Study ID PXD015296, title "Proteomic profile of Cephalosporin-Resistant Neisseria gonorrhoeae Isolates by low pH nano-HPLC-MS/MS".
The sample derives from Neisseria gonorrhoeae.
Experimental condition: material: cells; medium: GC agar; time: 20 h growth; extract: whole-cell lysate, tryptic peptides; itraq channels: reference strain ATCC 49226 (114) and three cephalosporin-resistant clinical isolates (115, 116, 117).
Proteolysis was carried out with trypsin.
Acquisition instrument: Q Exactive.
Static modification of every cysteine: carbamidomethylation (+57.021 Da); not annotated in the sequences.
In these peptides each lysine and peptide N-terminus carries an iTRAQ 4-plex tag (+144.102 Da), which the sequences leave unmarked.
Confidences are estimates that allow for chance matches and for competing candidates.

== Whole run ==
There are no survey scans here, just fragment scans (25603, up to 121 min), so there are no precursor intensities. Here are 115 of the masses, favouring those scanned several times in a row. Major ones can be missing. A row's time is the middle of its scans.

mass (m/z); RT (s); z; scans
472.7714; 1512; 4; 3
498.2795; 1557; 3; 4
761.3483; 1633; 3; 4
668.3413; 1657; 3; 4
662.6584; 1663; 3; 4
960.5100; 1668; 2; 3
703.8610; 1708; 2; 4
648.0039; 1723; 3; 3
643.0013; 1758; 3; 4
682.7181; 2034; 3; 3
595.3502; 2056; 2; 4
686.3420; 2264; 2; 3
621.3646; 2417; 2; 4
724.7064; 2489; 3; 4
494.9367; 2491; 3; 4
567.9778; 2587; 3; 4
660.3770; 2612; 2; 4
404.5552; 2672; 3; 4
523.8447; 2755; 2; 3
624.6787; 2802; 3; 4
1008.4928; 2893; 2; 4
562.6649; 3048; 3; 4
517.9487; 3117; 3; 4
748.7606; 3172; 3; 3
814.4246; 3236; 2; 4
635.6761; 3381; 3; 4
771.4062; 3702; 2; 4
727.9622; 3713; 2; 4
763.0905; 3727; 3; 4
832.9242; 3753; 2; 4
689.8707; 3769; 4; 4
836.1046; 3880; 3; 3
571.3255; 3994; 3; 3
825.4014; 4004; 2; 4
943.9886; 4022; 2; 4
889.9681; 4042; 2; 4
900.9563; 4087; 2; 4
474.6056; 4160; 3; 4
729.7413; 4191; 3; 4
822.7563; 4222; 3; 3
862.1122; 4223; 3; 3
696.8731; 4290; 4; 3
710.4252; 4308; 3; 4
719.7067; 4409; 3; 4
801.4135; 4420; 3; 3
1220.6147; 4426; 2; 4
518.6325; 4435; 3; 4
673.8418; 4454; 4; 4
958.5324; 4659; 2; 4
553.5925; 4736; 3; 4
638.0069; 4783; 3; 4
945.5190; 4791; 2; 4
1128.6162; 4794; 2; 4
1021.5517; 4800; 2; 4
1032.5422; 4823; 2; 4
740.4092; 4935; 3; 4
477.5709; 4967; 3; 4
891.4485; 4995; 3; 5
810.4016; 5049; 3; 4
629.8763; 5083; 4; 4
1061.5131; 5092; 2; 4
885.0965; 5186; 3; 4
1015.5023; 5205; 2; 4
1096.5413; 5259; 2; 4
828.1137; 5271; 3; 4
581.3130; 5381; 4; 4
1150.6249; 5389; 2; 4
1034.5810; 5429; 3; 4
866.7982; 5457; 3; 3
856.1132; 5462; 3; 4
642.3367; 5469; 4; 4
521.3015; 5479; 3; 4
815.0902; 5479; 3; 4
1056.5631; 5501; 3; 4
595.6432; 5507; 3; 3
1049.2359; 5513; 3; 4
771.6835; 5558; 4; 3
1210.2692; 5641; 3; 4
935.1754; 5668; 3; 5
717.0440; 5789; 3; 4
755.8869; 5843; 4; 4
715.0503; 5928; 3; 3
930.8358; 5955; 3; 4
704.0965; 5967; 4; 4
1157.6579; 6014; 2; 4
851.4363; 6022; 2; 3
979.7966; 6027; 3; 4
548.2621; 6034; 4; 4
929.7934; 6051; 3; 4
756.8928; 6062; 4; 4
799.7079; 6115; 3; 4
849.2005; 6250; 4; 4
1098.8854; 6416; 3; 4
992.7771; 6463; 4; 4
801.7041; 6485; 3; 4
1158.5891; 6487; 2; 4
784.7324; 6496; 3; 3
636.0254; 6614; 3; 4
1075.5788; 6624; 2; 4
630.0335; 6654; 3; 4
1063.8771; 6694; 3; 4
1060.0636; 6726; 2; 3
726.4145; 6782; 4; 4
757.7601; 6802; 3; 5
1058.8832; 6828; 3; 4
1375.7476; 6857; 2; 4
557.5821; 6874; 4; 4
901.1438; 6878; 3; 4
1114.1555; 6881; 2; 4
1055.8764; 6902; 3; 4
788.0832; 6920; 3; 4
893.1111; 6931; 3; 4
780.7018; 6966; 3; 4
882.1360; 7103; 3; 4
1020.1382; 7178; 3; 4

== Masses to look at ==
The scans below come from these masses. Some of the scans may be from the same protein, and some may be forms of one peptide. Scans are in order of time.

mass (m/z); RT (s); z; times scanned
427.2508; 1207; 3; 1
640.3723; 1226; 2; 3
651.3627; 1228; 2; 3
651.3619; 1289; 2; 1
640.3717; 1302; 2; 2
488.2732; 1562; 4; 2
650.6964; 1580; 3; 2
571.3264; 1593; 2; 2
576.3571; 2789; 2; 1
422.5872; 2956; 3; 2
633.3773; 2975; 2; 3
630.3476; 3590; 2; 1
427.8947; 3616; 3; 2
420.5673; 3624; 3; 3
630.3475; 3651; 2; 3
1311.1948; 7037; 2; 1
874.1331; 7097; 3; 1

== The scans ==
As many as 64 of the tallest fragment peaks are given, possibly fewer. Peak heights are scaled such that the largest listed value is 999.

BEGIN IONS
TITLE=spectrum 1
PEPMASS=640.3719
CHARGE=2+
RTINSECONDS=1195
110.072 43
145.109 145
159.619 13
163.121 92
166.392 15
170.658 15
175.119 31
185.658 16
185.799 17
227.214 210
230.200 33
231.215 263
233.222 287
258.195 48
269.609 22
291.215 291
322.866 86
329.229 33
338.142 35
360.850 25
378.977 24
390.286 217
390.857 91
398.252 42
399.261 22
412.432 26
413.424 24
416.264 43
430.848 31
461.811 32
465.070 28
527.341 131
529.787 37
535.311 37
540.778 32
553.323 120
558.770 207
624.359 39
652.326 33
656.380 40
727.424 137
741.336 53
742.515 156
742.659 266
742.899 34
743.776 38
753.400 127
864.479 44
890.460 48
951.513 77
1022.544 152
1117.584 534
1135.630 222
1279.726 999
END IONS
Identified fragments: 291.215 is y1 +K | 390.286 is y2 +V | 527.341 is y3 +H | 656.380 is y4 +E | 727.424 is y5 +A | 864.479 is y6 +H | 951.513 is y7 +S | 1022.544 is y8 +A | 258.195 is b1 +I | 329.229 is b2 +A | 416.264 is b3 +S | 553.323 is b4 +H | 624.359 is b5 +A | 753.400 is b6 +E | 890.460 is b7 +H | 398.252 is b3-H2O | 535.311 is b4-H2O | 230.200 is a1 | 110.072 is imm(H) | 145.109 is intact tag
Putative peptide: IASHAEHVK, probability 99%
From: Uncharacterized conserved protein (WHOF_00524, A0AB74EG37)

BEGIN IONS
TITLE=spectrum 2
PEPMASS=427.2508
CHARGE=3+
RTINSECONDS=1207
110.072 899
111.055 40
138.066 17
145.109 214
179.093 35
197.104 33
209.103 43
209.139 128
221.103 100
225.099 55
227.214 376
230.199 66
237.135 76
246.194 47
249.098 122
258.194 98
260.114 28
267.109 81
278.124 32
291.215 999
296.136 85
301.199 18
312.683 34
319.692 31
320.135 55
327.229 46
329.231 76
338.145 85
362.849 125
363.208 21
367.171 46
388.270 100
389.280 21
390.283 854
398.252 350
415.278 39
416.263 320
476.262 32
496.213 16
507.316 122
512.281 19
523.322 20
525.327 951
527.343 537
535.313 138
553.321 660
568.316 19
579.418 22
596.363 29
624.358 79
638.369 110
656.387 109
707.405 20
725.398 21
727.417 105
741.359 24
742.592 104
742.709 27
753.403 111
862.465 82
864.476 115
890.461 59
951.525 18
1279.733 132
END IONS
The same neutral mass as scan 1, at another charge and at about the same time. Recurring here: scan 1's b7, y1, y2, y3, y4, y5, y6 and y7.
Identified fragments: 291.215 is y1 +K | 390.283 is y2 +V | 527.343 is y3 +H | 656.387 is y4 +E | 727.417 is y5 +A | 864.476 is y6 +H | 951.525 is y7 +S | 476.262 is y7^2 | 258.194 is b1 +I | 329.231 is b2 +A | 416.263 is b3 +S | 553.321 is b4 +H | 624.358 is b5 +A | 312.683 is b5^2 | 753.403 is b6 +E | 890.461 is b7 +H | 638.369 is y4-H2O | 319.692 is y4-H2O^2 | 398.252 is b3-H2O | 535.313 is b4-H2O | 230.199 is a1 | 388.270 is a3 | 525.327 is a4 | 596.363 is a5 | 862.465 is a7 | 1279.733 is parent | 197.104 is internal-SH-CO | 209.103 is internal-HA | 209.139 is internal-HV-CO | 225.099 is internal-SH | 237.135 is internal-HV | 249.098 is internal-EH-H2O | 267.109 is internal-EH | 278.124 is internal-ASH-H2O | 296.136 is internal-ASH | 320.135 is internal-HAE-H2O | 338.145 is internal-HAE | 367.171 is internal-ASHA | 110.072 is imm(H) | 145.109 is intact tag
Putative peptide: IASHAEHVK, probability 99%
From: Uncharacterized conserved protein (WHOF_00524, A0AB74EG37)

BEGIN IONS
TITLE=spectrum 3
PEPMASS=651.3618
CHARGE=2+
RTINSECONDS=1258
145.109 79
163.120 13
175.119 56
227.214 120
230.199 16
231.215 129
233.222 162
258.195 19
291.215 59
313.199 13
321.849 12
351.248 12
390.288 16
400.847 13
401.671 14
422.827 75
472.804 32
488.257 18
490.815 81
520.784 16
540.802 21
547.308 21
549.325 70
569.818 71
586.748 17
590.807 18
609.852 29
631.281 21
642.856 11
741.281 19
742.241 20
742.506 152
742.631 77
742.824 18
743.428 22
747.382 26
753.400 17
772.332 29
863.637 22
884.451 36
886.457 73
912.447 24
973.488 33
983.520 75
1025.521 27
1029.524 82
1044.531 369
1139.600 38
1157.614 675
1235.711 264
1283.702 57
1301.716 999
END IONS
Identified fragments: nothing assigned
Putative peptide: no peptide assigned

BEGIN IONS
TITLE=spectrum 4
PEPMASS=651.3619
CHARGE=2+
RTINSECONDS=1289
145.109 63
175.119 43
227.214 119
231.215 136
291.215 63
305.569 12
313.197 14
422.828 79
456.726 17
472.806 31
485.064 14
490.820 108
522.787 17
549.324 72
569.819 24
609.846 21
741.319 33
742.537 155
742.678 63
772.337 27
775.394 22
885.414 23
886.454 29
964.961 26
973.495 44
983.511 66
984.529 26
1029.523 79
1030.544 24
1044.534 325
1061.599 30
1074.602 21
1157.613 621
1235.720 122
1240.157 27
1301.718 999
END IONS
Identified fragments: 291.215 is y1 +K | 973.495 is y7 | 1044.534 is y8 +A | 456.726 is b7^2 | 1301.718 is parent | 145.109 is intact tag
Putative peptide: IASHAEHVK and a sodium ion in place of a proton (+21.982 Da), position not fixed by the fragments, probability 40%
From: Uncharacterized conserved protein (WHOF_00524, A0AB74EG37), if the peptide is right

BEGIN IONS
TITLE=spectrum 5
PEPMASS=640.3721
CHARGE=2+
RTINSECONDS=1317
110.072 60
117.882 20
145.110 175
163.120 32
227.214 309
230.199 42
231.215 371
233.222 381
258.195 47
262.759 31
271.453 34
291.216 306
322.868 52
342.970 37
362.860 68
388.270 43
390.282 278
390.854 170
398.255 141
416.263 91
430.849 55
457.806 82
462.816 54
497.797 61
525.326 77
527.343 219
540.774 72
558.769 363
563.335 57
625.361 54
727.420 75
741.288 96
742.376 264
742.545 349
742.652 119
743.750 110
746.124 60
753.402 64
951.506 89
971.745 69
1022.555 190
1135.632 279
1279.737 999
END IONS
Same precursor as scan 1, but 2 min later. Shared peaks include that scan's b3, b6, y1, y2, y3, y5, y7 and y8.
Identified fragments: 291.216 is y1 +K | 390.282 is y2 +V | 527.343 is y3 +H | 727.420 is y5 +AE | 951.506 is y7 +SH | 1022.555 is y8 +A | 258.195 is b1 +I | 416.263 is b3 +AS | 753.402 is b6 +HAE | 398.255 is b3-H2O | 230.199 is a1 | 388.270 is a3 | 1279.737 is parent | 110.072 is imm(H) | 145.110 is intact tag
Putative peptide: IASHAEHVK, probability 99%
From: Uncharacterized conserved protein (WHOF_00524, A0AB74EG37)

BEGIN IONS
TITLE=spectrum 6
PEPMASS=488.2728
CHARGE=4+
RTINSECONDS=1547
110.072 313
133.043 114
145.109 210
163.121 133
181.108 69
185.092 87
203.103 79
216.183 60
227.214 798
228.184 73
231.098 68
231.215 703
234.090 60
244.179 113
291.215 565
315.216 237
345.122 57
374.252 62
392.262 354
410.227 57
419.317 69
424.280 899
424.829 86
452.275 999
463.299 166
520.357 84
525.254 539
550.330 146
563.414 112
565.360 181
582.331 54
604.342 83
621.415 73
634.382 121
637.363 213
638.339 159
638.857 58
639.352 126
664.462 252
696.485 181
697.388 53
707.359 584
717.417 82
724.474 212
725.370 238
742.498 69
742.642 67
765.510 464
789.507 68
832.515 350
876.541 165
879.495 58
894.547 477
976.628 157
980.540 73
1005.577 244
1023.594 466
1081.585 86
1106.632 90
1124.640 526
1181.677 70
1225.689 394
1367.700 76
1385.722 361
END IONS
Identified fragments: 291.215 is y1 +K | 392.262 is y2 +T | 724.474 is b4 | 374.252 is y2-H2O | 604.342 is y4-H2O | 980.540 is b6-NH3 | 1181.677 is b8-H2O | 110.072 is imm(H) | 133.043 is imm(C(cam)) | 145.109 is intact tag
Putative peptide: KVAHICTTEETTK, probability 85%
From: Uncharacterized conserved protein (WHOF_00524, A0AB74EG37)

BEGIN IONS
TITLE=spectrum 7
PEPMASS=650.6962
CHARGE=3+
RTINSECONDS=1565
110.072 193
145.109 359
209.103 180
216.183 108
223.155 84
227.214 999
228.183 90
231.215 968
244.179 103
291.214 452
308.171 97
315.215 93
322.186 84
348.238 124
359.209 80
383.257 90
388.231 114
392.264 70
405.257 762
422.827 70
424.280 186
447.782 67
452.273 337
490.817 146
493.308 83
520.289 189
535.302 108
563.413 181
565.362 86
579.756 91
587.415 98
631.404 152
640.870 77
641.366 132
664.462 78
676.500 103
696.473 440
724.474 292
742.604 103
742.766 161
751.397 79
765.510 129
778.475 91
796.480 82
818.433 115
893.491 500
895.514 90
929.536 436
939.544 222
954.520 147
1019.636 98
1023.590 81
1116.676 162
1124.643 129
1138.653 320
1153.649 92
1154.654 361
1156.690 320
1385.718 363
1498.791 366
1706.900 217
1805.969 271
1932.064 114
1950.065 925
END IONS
The same neutral mass as scan 6, at another charge and at about the same time. Recurring here: scan 6's b4, y1 and y2.
Identified fragments: 291.214 is y1 +K | 392.264 is y2 +T | 493.308 is y3 +T | 751.397 is y5 +EE | 587.415 is b3 +KVA | 724.474 is b4 +H | 696.473 is a4 | 1950.065 is parent | 110.072 is imm(H) | 145.109 is intact tag
Putative peptide: KVAHICTTEETTK, probability 85%
From: Uncharacterized conserved protein (WHOF_00524, A0AB74EG37)

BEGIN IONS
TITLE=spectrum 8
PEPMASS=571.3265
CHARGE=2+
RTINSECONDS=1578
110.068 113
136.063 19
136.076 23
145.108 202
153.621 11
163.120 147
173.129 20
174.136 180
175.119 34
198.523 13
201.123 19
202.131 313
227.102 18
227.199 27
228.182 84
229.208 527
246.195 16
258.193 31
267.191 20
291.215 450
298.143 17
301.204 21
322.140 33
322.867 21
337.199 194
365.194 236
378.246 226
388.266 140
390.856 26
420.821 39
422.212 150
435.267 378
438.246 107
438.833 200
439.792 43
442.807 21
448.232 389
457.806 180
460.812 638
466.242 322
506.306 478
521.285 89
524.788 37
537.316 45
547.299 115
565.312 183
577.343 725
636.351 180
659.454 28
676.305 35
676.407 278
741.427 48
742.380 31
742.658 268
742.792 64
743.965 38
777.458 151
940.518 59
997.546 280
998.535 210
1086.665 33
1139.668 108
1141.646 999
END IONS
Identified fragments: 291.215 is y1 +K | 378.246 is y2 +S | 435.267 is y3 +G | 506.306 is y4 +A | 577.343 is y5 +A | 676.407 is y6 +V | 777.458 is y7 +T | 940.518 is y8 +Y | 202.131 is b1 +G | 365.194 is b2 +Y | 466.242 is b3 +T | 565.312 is b4 +V | 636.351 is b5 +A | 448.232 is b3-H2O | 547.299 is b4-H2O | 174.136 is a1 | 337.199 is a2 | 438.246 is a3 | 537.316 is a4 | 1141.646 is parent | 173.129 is internal-TV-CO | 201.123 is internal-TV | 136.076 is imm(Y) | 145.108 is intact tag
Putative peptide: GYTVAAGSK, probability 99%
From: M23ase beta-sheet core domain-containing protein (ESCNG_10046, A0AB74EL48)

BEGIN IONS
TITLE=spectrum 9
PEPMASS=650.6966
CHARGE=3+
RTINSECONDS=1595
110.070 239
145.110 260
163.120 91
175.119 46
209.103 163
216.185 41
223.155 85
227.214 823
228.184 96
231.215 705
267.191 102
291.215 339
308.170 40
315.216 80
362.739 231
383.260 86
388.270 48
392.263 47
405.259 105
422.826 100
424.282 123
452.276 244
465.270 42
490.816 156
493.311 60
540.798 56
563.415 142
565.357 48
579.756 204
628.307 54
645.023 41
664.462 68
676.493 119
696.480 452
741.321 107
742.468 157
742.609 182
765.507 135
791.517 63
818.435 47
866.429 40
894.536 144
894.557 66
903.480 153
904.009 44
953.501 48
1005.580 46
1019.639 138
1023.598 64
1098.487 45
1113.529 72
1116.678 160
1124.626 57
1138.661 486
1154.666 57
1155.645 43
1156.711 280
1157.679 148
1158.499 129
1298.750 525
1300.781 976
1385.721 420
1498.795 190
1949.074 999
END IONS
The same precursor as scan 7. Shared peaks include that scan's y1, y2 and y3.
Identified fragments: 291.215 is y1 +K | 392.263 is y2 +T | 493.311 is y3 +T | 953.501 is y7 | 1113.529 is y8 +C | 362.739 is b4^2 | 645.023 is parent-NH3^3 | 110.070 is imm(H) | 145.110 is intact tag
Putative peptide: KVAHICTTEETTK, probability 90%
From: Uncharacterized conserved protein (WHOF_00524, A0AB74EG37)

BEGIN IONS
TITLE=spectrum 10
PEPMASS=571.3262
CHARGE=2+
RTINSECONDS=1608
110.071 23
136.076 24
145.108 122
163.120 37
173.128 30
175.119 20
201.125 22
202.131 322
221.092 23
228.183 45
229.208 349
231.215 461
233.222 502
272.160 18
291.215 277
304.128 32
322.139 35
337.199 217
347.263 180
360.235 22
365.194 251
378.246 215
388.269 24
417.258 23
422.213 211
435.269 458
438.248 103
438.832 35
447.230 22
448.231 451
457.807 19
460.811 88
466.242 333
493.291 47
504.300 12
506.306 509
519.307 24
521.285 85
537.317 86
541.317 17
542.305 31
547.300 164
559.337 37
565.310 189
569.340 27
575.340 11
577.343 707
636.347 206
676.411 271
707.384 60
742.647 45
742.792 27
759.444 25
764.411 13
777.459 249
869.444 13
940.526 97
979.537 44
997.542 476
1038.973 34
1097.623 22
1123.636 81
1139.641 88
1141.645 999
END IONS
Same precursor as scan 8. Recurring here: that scan's y1, y2, y3, y4, y5, y6, y7 and y8.
Identified fragments: 291.215 is y1 +K | 378.246 is y2 +S | 435.269 is y3 +G | 506.306 is y4 +A | 577.343 is y5 +A | 676.411 is y6 +V | 777.459 is y7 +T | 940.526 is y8 +Y | 202.131 is b1 +G | 365.194 is b2 +Y | 466.242 is b3 +T | 565.310 is b4 +V | 636.347 is b5 +A | 707.384 is b6 +A | 764.411 is b7 +G | 360.235 is y2-H2O | 417.258 is y3-H2O | 559.337 is y5-H2O | 759.444 is y7-H2O | 448.231 is b3-H2O | 547.300 is b4-H2O | 337.199 is a2 | 438.248 is a3 | 537.317 is a4 | 1141.645 is parent | 173.128 is internal-TV-CO | 201.125 is internal-TV | 272.160 is internal-TVA | 136.076 is imm(Y) | 145.108 is intact tag
Putative peptide: GYTVAAGSK, probability 99%
From: M23ase beta-sheet core domain-containing protein (ESCNG_10046, A0AB74EL48)

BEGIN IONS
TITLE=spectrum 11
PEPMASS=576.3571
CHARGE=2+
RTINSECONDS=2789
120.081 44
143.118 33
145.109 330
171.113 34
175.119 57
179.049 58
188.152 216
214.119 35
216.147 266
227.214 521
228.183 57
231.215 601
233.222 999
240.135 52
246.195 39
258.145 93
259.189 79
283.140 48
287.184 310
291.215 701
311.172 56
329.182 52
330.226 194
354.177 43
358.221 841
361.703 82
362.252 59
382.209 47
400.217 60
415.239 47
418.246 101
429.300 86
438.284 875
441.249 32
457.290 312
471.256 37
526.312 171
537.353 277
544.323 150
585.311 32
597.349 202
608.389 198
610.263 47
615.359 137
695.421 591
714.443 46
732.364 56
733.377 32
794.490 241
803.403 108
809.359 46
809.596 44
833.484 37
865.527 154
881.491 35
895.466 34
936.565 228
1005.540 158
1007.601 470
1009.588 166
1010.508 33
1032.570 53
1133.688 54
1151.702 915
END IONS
Identified fragments: 291.215 is y1 +K | 438.284 is y2 +F | 537.353 is y3 +V | 608.389 is y4 +A | 695.421 is y5 +S | 794.490 is y6 +V | 865.527 is y7 +A | 936.565 is y8 +A | 216.147 is b1 +A | 287.184 is b2 +A | 358.221 is b3 +A | 457.290 is b4 +V | 544.323 is b5 +S | 615.359 is b6 +A | 526.312 is b5-H2O | 597.349 is b6-H2O | 188.152 is a1 | 259.189 is a2 | 330.226 is a3 | 1151.702 is parent | 143.118 is internal-AV-CO | 171.113 is internal-AV | 240.135 is internal-AVS-H2O | 258.145 is internal-AVS | 329.182 is internal-AAVS | 120.081 is imm(F) | 145.109 is intact tag
Putative peptide: AAAVSAVFK, probability 99%
From: Uncharacterized conserved protein (WHOF_00524, A0AB74EG37)

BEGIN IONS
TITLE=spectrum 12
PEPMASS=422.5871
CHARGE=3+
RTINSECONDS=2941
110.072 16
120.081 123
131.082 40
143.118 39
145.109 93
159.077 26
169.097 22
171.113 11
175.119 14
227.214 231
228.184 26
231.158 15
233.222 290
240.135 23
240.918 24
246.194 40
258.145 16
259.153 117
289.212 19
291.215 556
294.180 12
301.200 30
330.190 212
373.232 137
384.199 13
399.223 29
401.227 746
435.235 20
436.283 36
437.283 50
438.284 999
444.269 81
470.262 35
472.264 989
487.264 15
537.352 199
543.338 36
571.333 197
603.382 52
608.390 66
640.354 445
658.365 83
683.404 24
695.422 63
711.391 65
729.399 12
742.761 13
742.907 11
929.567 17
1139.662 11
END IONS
Relative to scan 11, the neutral mass is about 114.04 Da heavier. Recurring here: that scan's y1, y2, y3, y4 and y5. Moved by the same mass: that scan's b1 to 330.190 (b2 here), b2 to 401.227 (b3 here), b3 to 472.264 (b4 here), b4 to 571.333 (b5 here), b5 to 658.365 (b6 here).
Identified fragments: 291.215 is y1 +K | 438.284 is y2 +F | 537.352 is y3 +V | 608.390 is y4 +A | 695.422 is y5 +S | 259.153 is b1 +N | 330.190 is b2 +A | 401.227 is b3 +A | 472.264 is b4 +A | 571.333 is b5 +V | 658.365 is b6 +S | 729.399 is b7 +A | 384.199 is b3-NH3 | 640.354 is b6-H2O | 711.391 is b7-H2O | 231.158 is a1 | 373.232 is a3 | 444.269 is a4 | 543.338 is a5 | 131.082 is internal-SA-CO | 143.118 is internal-AV-CO | 159.077 is internal-SA | 171.113 is internal-AV | 240.135 is internal-AVS-H2O | 258.145 is internal-AVS | 120.081 is imm(F) | 145.109 is intact tag
Putative peptide: NAAAVSAVFK, probability 99%
From: Uncharacterized conserved protein (WHOF_00524, A0AB74EG37)

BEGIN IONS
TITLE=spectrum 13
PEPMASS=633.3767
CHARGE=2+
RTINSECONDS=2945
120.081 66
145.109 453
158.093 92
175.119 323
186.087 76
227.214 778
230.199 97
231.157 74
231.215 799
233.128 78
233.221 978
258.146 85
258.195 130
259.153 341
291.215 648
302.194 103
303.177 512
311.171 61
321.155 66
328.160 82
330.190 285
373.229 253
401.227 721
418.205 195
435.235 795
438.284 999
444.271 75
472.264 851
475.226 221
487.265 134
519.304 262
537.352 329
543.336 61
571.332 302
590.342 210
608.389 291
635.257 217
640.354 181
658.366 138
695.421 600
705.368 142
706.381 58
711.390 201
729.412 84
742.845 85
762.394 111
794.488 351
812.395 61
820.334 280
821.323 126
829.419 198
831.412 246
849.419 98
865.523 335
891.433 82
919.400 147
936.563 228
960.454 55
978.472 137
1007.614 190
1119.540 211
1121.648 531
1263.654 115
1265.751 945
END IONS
The same neutral mass as scan 12, in a different charge state and at about the same time. Shared peaks include that scan's b4, b5, b6, y1, y2, y3, y4 and y5.
Identified fragments: 291.215 is y1 +K | 438.284 is y2 +F | 537.352 is y3 +V | 608.389 is y4 +A | 695.421 is y5 +S | 794.488 is y6 +V | 865.523 is y7 +A | 936.563 is y8 +A | 259.153 is b1 +N | 330.190 is b2 +A | 401.227 is b3 +A | 472.264 is b4 +A | 571.332 is b5 +V | 658.366 is b6 +S | 640.354 is b6-H2O | 711.390 is b7-H2O | 231.157 is a1 | 302.194 is a2 | 373.229 is a3 | 444.271 is a4 | 543.336 is a5 | 1265.751 is parent | 258.146 is internal-AVS | 120.081 is imm(F) | 145.109 is intact tag
Putative peptide: NAAAVSAVFK, probability 99%
From: Uncharacterized conserved protein (WHOF_00524, A0AB74EG37)
Looks chimeric with: LDNLNDPYR/2 at m/z 632.33, with 175.119 is y1 | 435.235 is y3 | 487.265 is b3 | 829.419 is b6 | 891.433 is y7

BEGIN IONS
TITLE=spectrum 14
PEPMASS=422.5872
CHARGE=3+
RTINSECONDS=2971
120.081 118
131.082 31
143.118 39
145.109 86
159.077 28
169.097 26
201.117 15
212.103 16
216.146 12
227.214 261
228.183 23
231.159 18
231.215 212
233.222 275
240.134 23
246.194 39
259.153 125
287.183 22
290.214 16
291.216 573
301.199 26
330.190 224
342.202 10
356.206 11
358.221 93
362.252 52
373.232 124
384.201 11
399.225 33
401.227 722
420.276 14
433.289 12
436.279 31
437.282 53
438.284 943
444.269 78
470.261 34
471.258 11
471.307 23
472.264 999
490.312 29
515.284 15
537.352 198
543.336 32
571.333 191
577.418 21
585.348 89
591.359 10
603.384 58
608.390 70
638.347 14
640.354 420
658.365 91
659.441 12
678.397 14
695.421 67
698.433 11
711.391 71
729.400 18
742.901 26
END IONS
The same precursor as scan 12. Shared peaks include scan 12's b5, b6, b7, y1, y2, y3, y4 and y5.
Identified fragments: 291.216 is y1 +K | 438.284 is y2 +F | 537.352 is y3 +V | 608.390 is y4 +A | 695.421 is y5 +S | 259.153 is b1 +N | 330.190 is b2 +A | 401.227 is b3 +A | 472.264 is b4 +A | 571.333 is b5 +V | 658.365 is b6 +S | 729.400 is b7 +A | 420.276 is y2-H2O | 591.359 is y4-NH3 | 678.397 is y5-NH3 | 384.201 is b3-NH3 | 640.354 is b6-H2O | 711.391 is b7-H2O | 231.159 is a1 | 373.232 is a3 | 444.269 is a4 | 543.336 is a5 | 131.082 is internal-SA-CO | 159.077 is internal-SA | 120.081 is imm(F) | 145.109 is intact tag
Putative peptide: NAAAVSAVFK, probability 99%
From: Uncharacterized conserved protein (WHOF_00524, A0AB74EG37)

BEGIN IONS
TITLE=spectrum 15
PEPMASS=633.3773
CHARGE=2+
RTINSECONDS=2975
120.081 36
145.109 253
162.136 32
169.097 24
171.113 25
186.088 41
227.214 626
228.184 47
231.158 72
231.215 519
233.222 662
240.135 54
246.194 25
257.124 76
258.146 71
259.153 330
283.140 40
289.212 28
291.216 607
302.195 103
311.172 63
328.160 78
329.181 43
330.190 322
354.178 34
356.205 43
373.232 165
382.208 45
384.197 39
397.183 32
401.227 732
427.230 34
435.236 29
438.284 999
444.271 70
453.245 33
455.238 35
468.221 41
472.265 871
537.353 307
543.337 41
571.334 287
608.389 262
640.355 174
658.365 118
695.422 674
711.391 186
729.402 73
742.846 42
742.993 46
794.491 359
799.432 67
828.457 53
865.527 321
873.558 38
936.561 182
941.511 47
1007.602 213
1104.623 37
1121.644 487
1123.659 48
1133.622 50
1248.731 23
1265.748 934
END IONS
Same neutral mass as scan 14, at another charge and at about the same time. The peaks in common include that scan's b5, b6, b7, y1, y2, y3, y4 and y5.
Identified fragments: 291.216 is y1 +K | 438.284 is y2 +F | 537.353 is y3 +V | 608.389 is y4 +A | 695.422 is y5 +S | 794.491 is y6 +V | 865.527 is y7 +A | 936.561 is y8 +A | 1007.602 is y9 +A | 259.153 is b1 +N | 330.190 is b2 +A | 401.227 is b3 +A | 472.265 is b4 +A | 571.334 is b5 +V | 658.365 is b6 +S | 729.402 is b7 +A | 384.197 is b3-NH3 | 455.238 is b4-NH3 | 640.355 is b6-H2O | 711.391 is b7-H2O | 231.158 is a1 | 302.195 is a2 | 373.232 is a3 | 444.271 is a4 | 543.337 is a5 | 1265.748 is parent | 171.113 is internal-AV | 240.135 is internal-AVS-H2O | 258.146 is internal-AVS | 329.181 is internal-AAVS | 120.081 is imm(F) | 145.109 is intact tag
Putative peptide: NAAAVSAVFK, probability 99%
From: Uncharacterized conserved protein (WHOF_00524, A0AB74EG37)

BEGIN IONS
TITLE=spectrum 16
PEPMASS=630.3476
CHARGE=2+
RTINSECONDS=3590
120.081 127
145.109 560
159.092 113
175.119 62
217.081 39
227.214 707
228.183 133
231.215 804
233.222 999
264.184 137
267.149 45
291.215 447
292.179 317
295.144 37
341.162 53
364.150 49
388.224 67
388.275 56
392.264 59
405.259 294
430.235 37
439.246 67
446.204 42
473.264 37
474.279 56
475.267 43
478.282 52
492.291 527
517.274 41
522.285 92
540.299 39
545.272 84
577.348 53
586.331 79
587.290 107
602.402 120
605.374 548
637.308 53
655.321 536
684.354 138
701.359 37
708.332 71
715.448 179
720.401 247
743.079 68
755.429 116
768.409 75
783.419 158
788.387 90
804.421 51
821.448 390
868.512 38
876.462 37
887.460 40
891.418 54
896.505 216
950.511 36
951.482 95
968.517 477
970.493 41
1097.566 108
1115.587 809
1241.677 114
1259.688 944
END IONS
Identified fragments: 291.215 is y1 +K | 405.259 is y2 +N | 492.291 is y3 +S | 605.374 is y4 +L | 720.401 is y5 +D | 821.448 is y6 +T | 968.517 is y7 +F | 292.179 is b1 +F | 439.246 is b2 +F | 540.299 is b3 +T | 655.321 is b4 +D | 768.409 is b5 +L | 474.279 is y3-H2O | 475.267 is y3-NH3 | 804.421 is y6-NH3 | 950.511 is y7-H2O | 522.285 is b3-H2O | 637.308 is b4-H2O | 264.184 is a1 | 1259.688 is parent | 364.150 is internal-FTD | 120.081 is imm(F) | 145.109 is intact tag
Putative peptide: FFTDLSNK, probability 99%
From: Uncharacterized conserved protein (WHOF_00524, A0AB74EG37)

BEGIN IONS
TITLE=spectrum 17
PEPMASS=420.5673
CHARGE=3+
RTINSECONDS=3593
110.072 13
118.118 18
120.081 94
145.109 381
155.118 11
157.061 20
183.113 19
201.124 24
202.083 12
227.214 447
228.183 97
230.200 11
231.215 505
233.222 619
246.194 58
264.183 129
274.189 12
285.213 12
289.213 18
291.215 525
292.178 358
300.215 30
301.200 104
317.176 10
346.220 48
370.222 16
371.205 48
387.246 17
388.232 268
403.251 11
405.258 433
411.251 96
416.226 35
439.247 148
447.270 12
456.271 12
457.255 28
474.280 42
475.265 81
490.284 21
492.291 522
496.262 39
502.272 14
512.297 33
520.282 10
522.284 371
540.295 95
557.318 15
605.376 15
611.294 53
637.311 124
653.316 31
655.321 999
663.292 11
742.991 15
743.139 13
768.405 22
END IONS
The same neutral mass as scan 16, in a different charge state and at about the same time. Shared peaks include scan 16's b2, b3, b4, b5, y1, y2, y3 and y4.
Identified fragments: 291.215 is y1 +K | 405.258 is y2 +N | 492.291 is y3 +S | 605.376 is y4 +L | 292.178 is b1 +F | 439.247 is b2 +F | 540.295 is b3 +T | 655.321 is b4 +D | 768.405 is b5 +L | 274.189 is y1-NH3 | 387.246 is y2-H2O | 388.232 is y2-NH3 | 474.280 is y3-H2O | 475.265 is y3-NH3 | 522.284 is b3-H2O | 637.311 is b4-H2O | 264.183 is a1 | 411.251 is a2 | 512.297 is a3 | 183.113 is internal-LS-H2O | 201.124 is internal-LS | 202.083 is internal-SN | 120.081 is imm(F) | 145.109 is intact tag
Putative peptide: FFTDLSNK, probability 99%
From: Uncharacterized conserved protein (WHOF_00524, A0AB74EG37)

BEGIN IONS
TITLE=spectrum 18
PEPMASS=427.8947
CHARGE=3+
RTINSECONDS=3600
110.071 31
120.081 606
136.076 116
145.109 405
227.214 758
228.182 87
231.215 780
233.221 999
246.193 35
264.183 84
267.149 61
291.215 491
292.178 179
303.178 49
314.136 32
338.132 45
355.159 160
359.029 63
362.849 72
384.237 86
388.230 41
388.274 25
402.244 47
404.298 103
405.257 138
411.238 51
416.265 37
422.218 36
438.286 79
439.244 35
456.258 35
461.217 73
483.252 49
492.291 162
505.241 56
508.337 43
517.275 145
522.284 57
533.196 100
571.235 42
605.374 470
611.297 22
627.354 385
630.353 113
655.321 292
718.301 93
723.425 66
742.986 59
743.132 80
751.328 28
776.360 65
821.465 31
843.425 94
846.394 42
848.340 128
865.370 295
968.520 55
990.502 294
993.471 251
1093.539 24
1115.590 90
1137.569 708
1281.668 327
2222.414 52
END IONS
Relative to scan 16, this peptide measures about 21.98 Da heavier. The peaks in common include that scan's b1, b2, y1, y2, y3 and y4. Moved by the same mass: that scan's y6 to 843.425, y7 to 990.502.
Identified fragments: 291.215 is y1 +K | 405.257 is y2 +N | 492.291 is y3 +S | 605.374 is y4 +L | 843.425 is y6 +TD(na) | 422.218 is y6^2 | 990.502 is y7 +F | 292.178 is b1 +F | 439.244 is b2 +F | 388.230 is y2-NH3 | 522.284 is b3-H2O | 264.183 is a1 | 1281.668 is parent | 338.132 is internal-D(na)LS | 120.081 is imm(F) | 145.109 is intact tag
Putative peptide: FFTDLSNK plus a sodium ion in place of a proton (+21.982 Da), site not determined, probability 90%
From: Uncharacterized conserved protein (WHOF_00524, A0AB74EG37)

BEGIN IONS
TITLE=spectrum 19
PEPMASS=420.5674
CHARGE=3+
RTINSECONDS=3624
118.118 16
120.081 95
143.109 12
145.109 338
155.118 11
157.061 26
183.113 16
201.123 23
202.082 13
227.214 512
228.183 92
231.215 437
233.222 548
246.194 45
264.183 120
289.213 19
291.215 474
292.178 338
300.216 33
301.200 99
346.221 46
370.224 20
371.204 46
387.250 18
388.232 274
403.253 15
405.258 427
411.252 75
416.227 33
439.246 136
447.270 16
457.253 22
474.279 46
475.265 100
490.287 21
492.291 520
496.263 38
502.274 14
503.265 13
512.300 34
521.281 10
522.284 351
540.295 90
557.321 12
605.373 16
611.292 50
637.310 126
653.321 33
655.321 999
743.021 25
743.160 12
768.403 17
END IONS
Same neutral mass as scan 16, in a different charge state. Recurring here: scan 16's b2, b3, b4, b5, y1, y2, y3 and y4.
Identified fragments: 291.215 is y1 +K | 405.258 is y2 +N | 492.291 is y3 +S | 605.373 is y4 +L | 292.178 is b1 +F | 439.246 is b2 +F | 540.295 is b3 +T | 655.321 is b4 +D | 768.403 is b5 +L | 387.250 is y2-H2O | 388.232 is y2-NH3 | 474.279 is y3-H2O | 475.265 is y3-NH3 | 522.284 is b3-H2O | 637.310 is b4-H2O | 264.183 is a1 | 411.252 is a2 | 512.300 is a3 | 183.113 is internal-LS-H2O | 201.123 is internal-LS | 202.082 is internal-SN | 120.081 is imm(F) | 145.109 is intact tag
Putative peptide: FFTDLSNK, probability 99%
From: Uncharacterized conserved protein (WHOF_00524, A0AB74EG37)

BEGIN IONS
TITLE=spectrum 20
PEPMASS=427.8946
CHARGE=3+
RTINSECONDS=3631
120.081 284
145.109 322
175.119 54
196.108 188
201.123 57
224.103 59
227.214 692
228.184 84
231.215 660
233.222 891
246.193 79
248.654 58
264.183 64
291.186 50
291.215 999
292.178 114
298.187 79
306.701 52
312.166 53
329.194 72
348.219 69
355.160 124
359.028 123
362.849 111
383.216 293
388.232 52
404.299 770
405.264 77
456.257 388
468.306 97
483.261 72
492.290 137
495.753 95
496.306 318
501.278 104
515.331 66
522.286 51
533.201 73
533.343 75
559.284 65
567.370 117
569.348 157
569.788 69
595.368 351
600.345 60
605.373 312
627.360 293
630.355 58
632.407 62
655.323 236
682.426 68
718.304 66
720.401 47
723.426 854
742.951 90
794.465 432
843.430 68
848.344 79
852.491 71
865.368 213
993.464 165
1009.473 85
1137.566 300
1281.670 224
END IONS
Same precursor as scan 18. The peaks in common include that scan's b1, y1, y3, y4 and y6.
Identified fragments: 291.215 is y1 +K | 492.290 is y3 +SN | 605.373 is y4 +L | 843.430 is y6 +TD(na) | 495.753 is y7^2 +F | 292.178 is b1 +F | 388.232 is y2-NH3 | 522.286 is b3-H2O | 264.183 is a1 | 1281.670 is parent | 120.081 is imm(F) | 145.109 is intact tag
Putative peptide: FFTDLSNK and a sodium ion in place of a proton (+21.982 Da), position not fixed by the fragments, probability 90%
From: Uncharacterized conserved protein (WHOF_00524, A0AB74EG37)

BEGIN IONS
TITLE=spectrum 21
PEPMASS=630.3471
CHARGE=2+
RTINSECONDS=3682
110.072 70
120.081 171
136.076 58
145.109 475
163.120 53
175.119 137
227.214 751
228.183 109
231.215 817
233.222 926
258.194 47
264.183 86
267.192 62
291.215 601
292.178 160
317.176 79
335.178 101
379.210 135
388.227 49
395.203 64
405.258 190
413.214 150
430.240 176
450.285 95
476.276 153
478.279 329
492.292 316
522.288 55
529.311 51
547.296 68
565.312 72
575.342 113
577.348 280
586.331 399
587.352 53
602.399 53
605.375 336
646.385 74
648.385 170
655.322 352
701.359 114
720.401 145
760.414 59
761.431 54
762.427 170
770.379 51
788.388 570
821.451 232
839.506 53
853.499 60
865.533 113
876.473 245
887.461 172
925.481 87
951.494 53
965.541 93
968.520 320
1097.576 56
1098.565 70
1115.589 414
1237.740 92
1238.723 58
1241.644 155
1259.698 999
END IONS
The same neutral mass as scan 17, at another charge. Recurring here: that scan's b1, b4, y1, y2, y3 and y4.
Identified fragments: 291.215 is y1 +K | 405.258 is y2 +N | 492.292 is y3 +S | 605.375 is y4 +L | 720.401 is y5 +D | 821.451 is y6 +T | 968.520 is y7 +F | 292.178 is b1 +F | 655.322 is b4 +FTD | 951.494 is y7-NH3 | 522.288 is b3-H2O | 264.183 is a1 | 1259.698 is parent | 120.081 is imm(F) | 145.109 is intact tag
Putative peptide: FFTDLSNK, probability 99%
From: Uncharacterized conserved protein (WHOF_00524, A0AB74EG37)

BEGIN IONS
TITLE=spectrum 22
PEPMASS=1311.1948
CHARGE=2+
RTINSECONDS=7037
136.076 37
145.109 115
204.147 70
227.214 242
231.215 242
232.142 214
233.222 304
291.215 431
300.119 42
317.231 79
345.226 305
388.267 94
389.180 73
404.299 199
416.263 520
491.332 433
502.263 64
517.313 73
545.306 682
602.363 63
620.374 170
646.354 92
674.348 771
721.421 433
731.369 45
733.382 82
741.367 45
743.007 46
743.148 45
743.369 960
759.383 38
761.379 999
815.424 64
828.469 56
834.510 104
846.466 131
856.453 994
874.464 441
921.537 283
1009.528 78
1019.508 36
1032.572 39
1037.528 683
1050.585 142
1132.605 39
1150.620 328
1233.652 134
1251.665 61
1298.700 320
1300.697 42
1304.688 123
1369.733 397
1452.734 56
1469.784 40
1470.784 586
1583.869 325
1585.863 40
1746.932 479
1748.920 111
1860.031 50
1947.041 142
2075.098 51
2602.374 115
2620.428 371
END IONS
Identified fragments: 291.215 is y1 +K | 404.299 is y2 +L | 491.332 is y3 +S | 620.374 is y4 +E | 721.421 is y5 +T | 834.510 is y6 +I | 921.537 is y7 +S | 1050.585 is y8 +E | 1298.700 is y10 +FT | 1369.733 is y11 +A | 1470.784 is y12 +T | 1583.869 is y13 +L | 1746.932 is y14 +Y | 1860.031 is y15 +I | 1947.041 is y16 +S | 232.142 is b1 +S | 345.226 is b2 +L | 416.263 is b3 +A | 545.306 is b4 +E | 674.348 is b5 +E | 761.379 is b6 +S | 874.464 is b7 +I | 1037.528 is b8 +Y | 1150.620 is b9 +L | 1251.665 is b10 +T | 602.363 is y4-H2O | 1032.572 is y8-H2O | 743.369 is b6-H2O | 856.453 is b7-H2O | 1019.508 is b8-H2O | 1132.605 is b9-H2O | 1233.652 is b10-H2O | 1304.688 is b11-H2O | 204.147 is a1 | 317.231 is a2 | 388.267 is a3 | 517.313 is a4 | 646.354 is a5 | 733.382 is a6 | 846.466 is a7 | 1009.528 is a8 | 136.076 is imm(Y) | 145.109 is intact tag
Putative peptide: SLAEESIYLTAFTESITESLK isolated at M+1, probability 99%
From: Uncharacterized conserved protein (WHOF_00524, A0AB74EG37)

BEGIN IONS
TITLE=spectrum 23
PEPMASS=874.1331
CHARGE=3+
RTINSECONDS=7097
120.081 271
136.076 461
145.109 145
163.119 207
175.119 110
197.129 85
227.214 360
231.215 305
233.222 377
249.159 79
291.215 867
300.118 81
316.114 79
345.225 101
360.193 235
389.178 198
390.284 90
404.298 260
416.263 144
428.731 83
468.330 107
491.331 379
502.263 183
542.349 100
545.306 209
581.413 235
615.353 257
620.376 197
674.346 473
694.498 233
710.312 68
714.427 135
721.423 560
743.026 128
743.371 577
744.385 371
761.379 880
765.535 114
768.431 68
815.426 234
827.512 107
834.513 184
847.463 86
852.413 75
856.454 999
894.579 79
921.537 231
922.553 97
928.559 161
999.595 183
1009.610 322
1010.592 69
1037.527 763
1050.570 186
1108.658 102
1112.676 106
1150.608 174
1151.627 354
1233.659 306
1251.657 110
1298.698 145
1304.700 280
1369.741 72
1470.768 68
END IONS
Identified fragments: 291.215 is y1 +K | 404.298 is y2 +L | 491.331 is y3 +S | 620.376 is y4 +E | 721.423 is y5 +T | 834.513 is y6 +I | 921.537 is y7 +S | 1050.570 is y8 +E | 1151.627 is y9 +T | 1298.698 is y10 +F | 1369.741 is y11 +A | 1470.768 is y12 +T | 345.225 is b2 +SL | 416.263 is b3 +A | 545.306 is b4 +E | 674.346 is b5 +E | 761.379 is b6 +S | 1037.527 is b8 +IY | 1150.608 is b9 +L | 1251.657 is b10 +T | 743.371 is b6-H2O | 856.454 is b7-H2O | 1233.659 is b10-H2O | 1304.700 is b11-H2O | 120.081 is imm(F) | 136.076 is imm(Y) | 145.109 is intact tag
Putative peptide: SLAEESIYLTAFTESITESLK, probability 99%
From: Uncharacterized conserved protein (WHOF_00524, A0AB74EG37)

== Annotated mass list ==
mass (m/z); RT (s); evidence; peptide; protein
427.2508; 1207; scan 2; IASHAEHVK; Uncharacterized conserved protein (A0AB74EG37)
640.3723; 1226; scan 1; IASHAEHVK; Uncharacterized conserved protein (A0AB74EG37)
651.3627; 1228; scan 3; unknown; -
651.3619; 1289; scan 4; IASHAEHVK with a sodium ion in place of a proton (+21.982 Da); the site is not settled (only a guess); Uncharacterized conserved protein (A0AB74EG37), if the peptide is right
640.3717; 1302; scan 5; IASHAEHVK; Uncharacterized conserved protein (A0AB74EG37)
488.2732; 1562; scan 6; KVAHICTTEETTK; Uncharacterized conserved protein (A0AB74EG37)
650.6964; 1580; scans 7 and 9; KVAHICTTEETTK; Uncharacterized conserved protein (A0AB74EG37)
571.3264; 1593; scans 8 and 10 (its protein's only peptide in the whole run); GYTVAAGSK; M23ase beta-sheet core domain-containing protein (A0AB74EL48) (rests on one peptide)
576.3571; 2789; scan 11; AAAVSAVFK; Uncharacterized conserved protein (A0AB74EG37)
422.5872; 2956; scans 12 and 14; NAAAVSAVFK; Uncharacterized conserved protein (A0AB74EG37)
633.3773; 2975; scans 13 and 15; NAAAVSAVFK; Uncharacterized conserved protein (A0AB74EG37)
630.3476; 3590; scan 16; FFTDLSNK; Uncharacterized conserved protein (A0AB74EG37)
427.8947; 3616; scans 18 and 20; FFTDLSNK with a sodium ion in place of a proton (+21.982 Da); the site is not settled; Uncharacterized conserved protein (A0AB74EG37)
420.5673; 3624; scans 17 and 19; FFTDLSNK; Uncharacterized conserved protein (A0AB74EG37)
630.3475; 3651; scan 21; FFTDLSNK; Uncharacterized conserved protein (A0AB74EG37)
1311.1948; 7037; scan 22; SLAEESIYLTAFTESITESLK isolated at M+1; Uncharacterized conserved protein (A0AB74EG37)
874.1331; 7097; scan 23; SLAEESIYLTAFTESITESLK; Uncharacterized conserved protein (A0AB74EG37)

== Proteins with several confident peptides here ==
- Scans 1, 2, 5, 6, 7, 9, 11, 12, 13, 14, 15, 16, 17, 18, 19, 20, 21, 22 and 23: 6 peptides of Uncharacterized conserved protein (WHOF_00524, A0AB74EG37). These scans cover residues 2-11, 14-35, 126-133 and 172-192 of its 386 residues. Scan 4 may belong here too.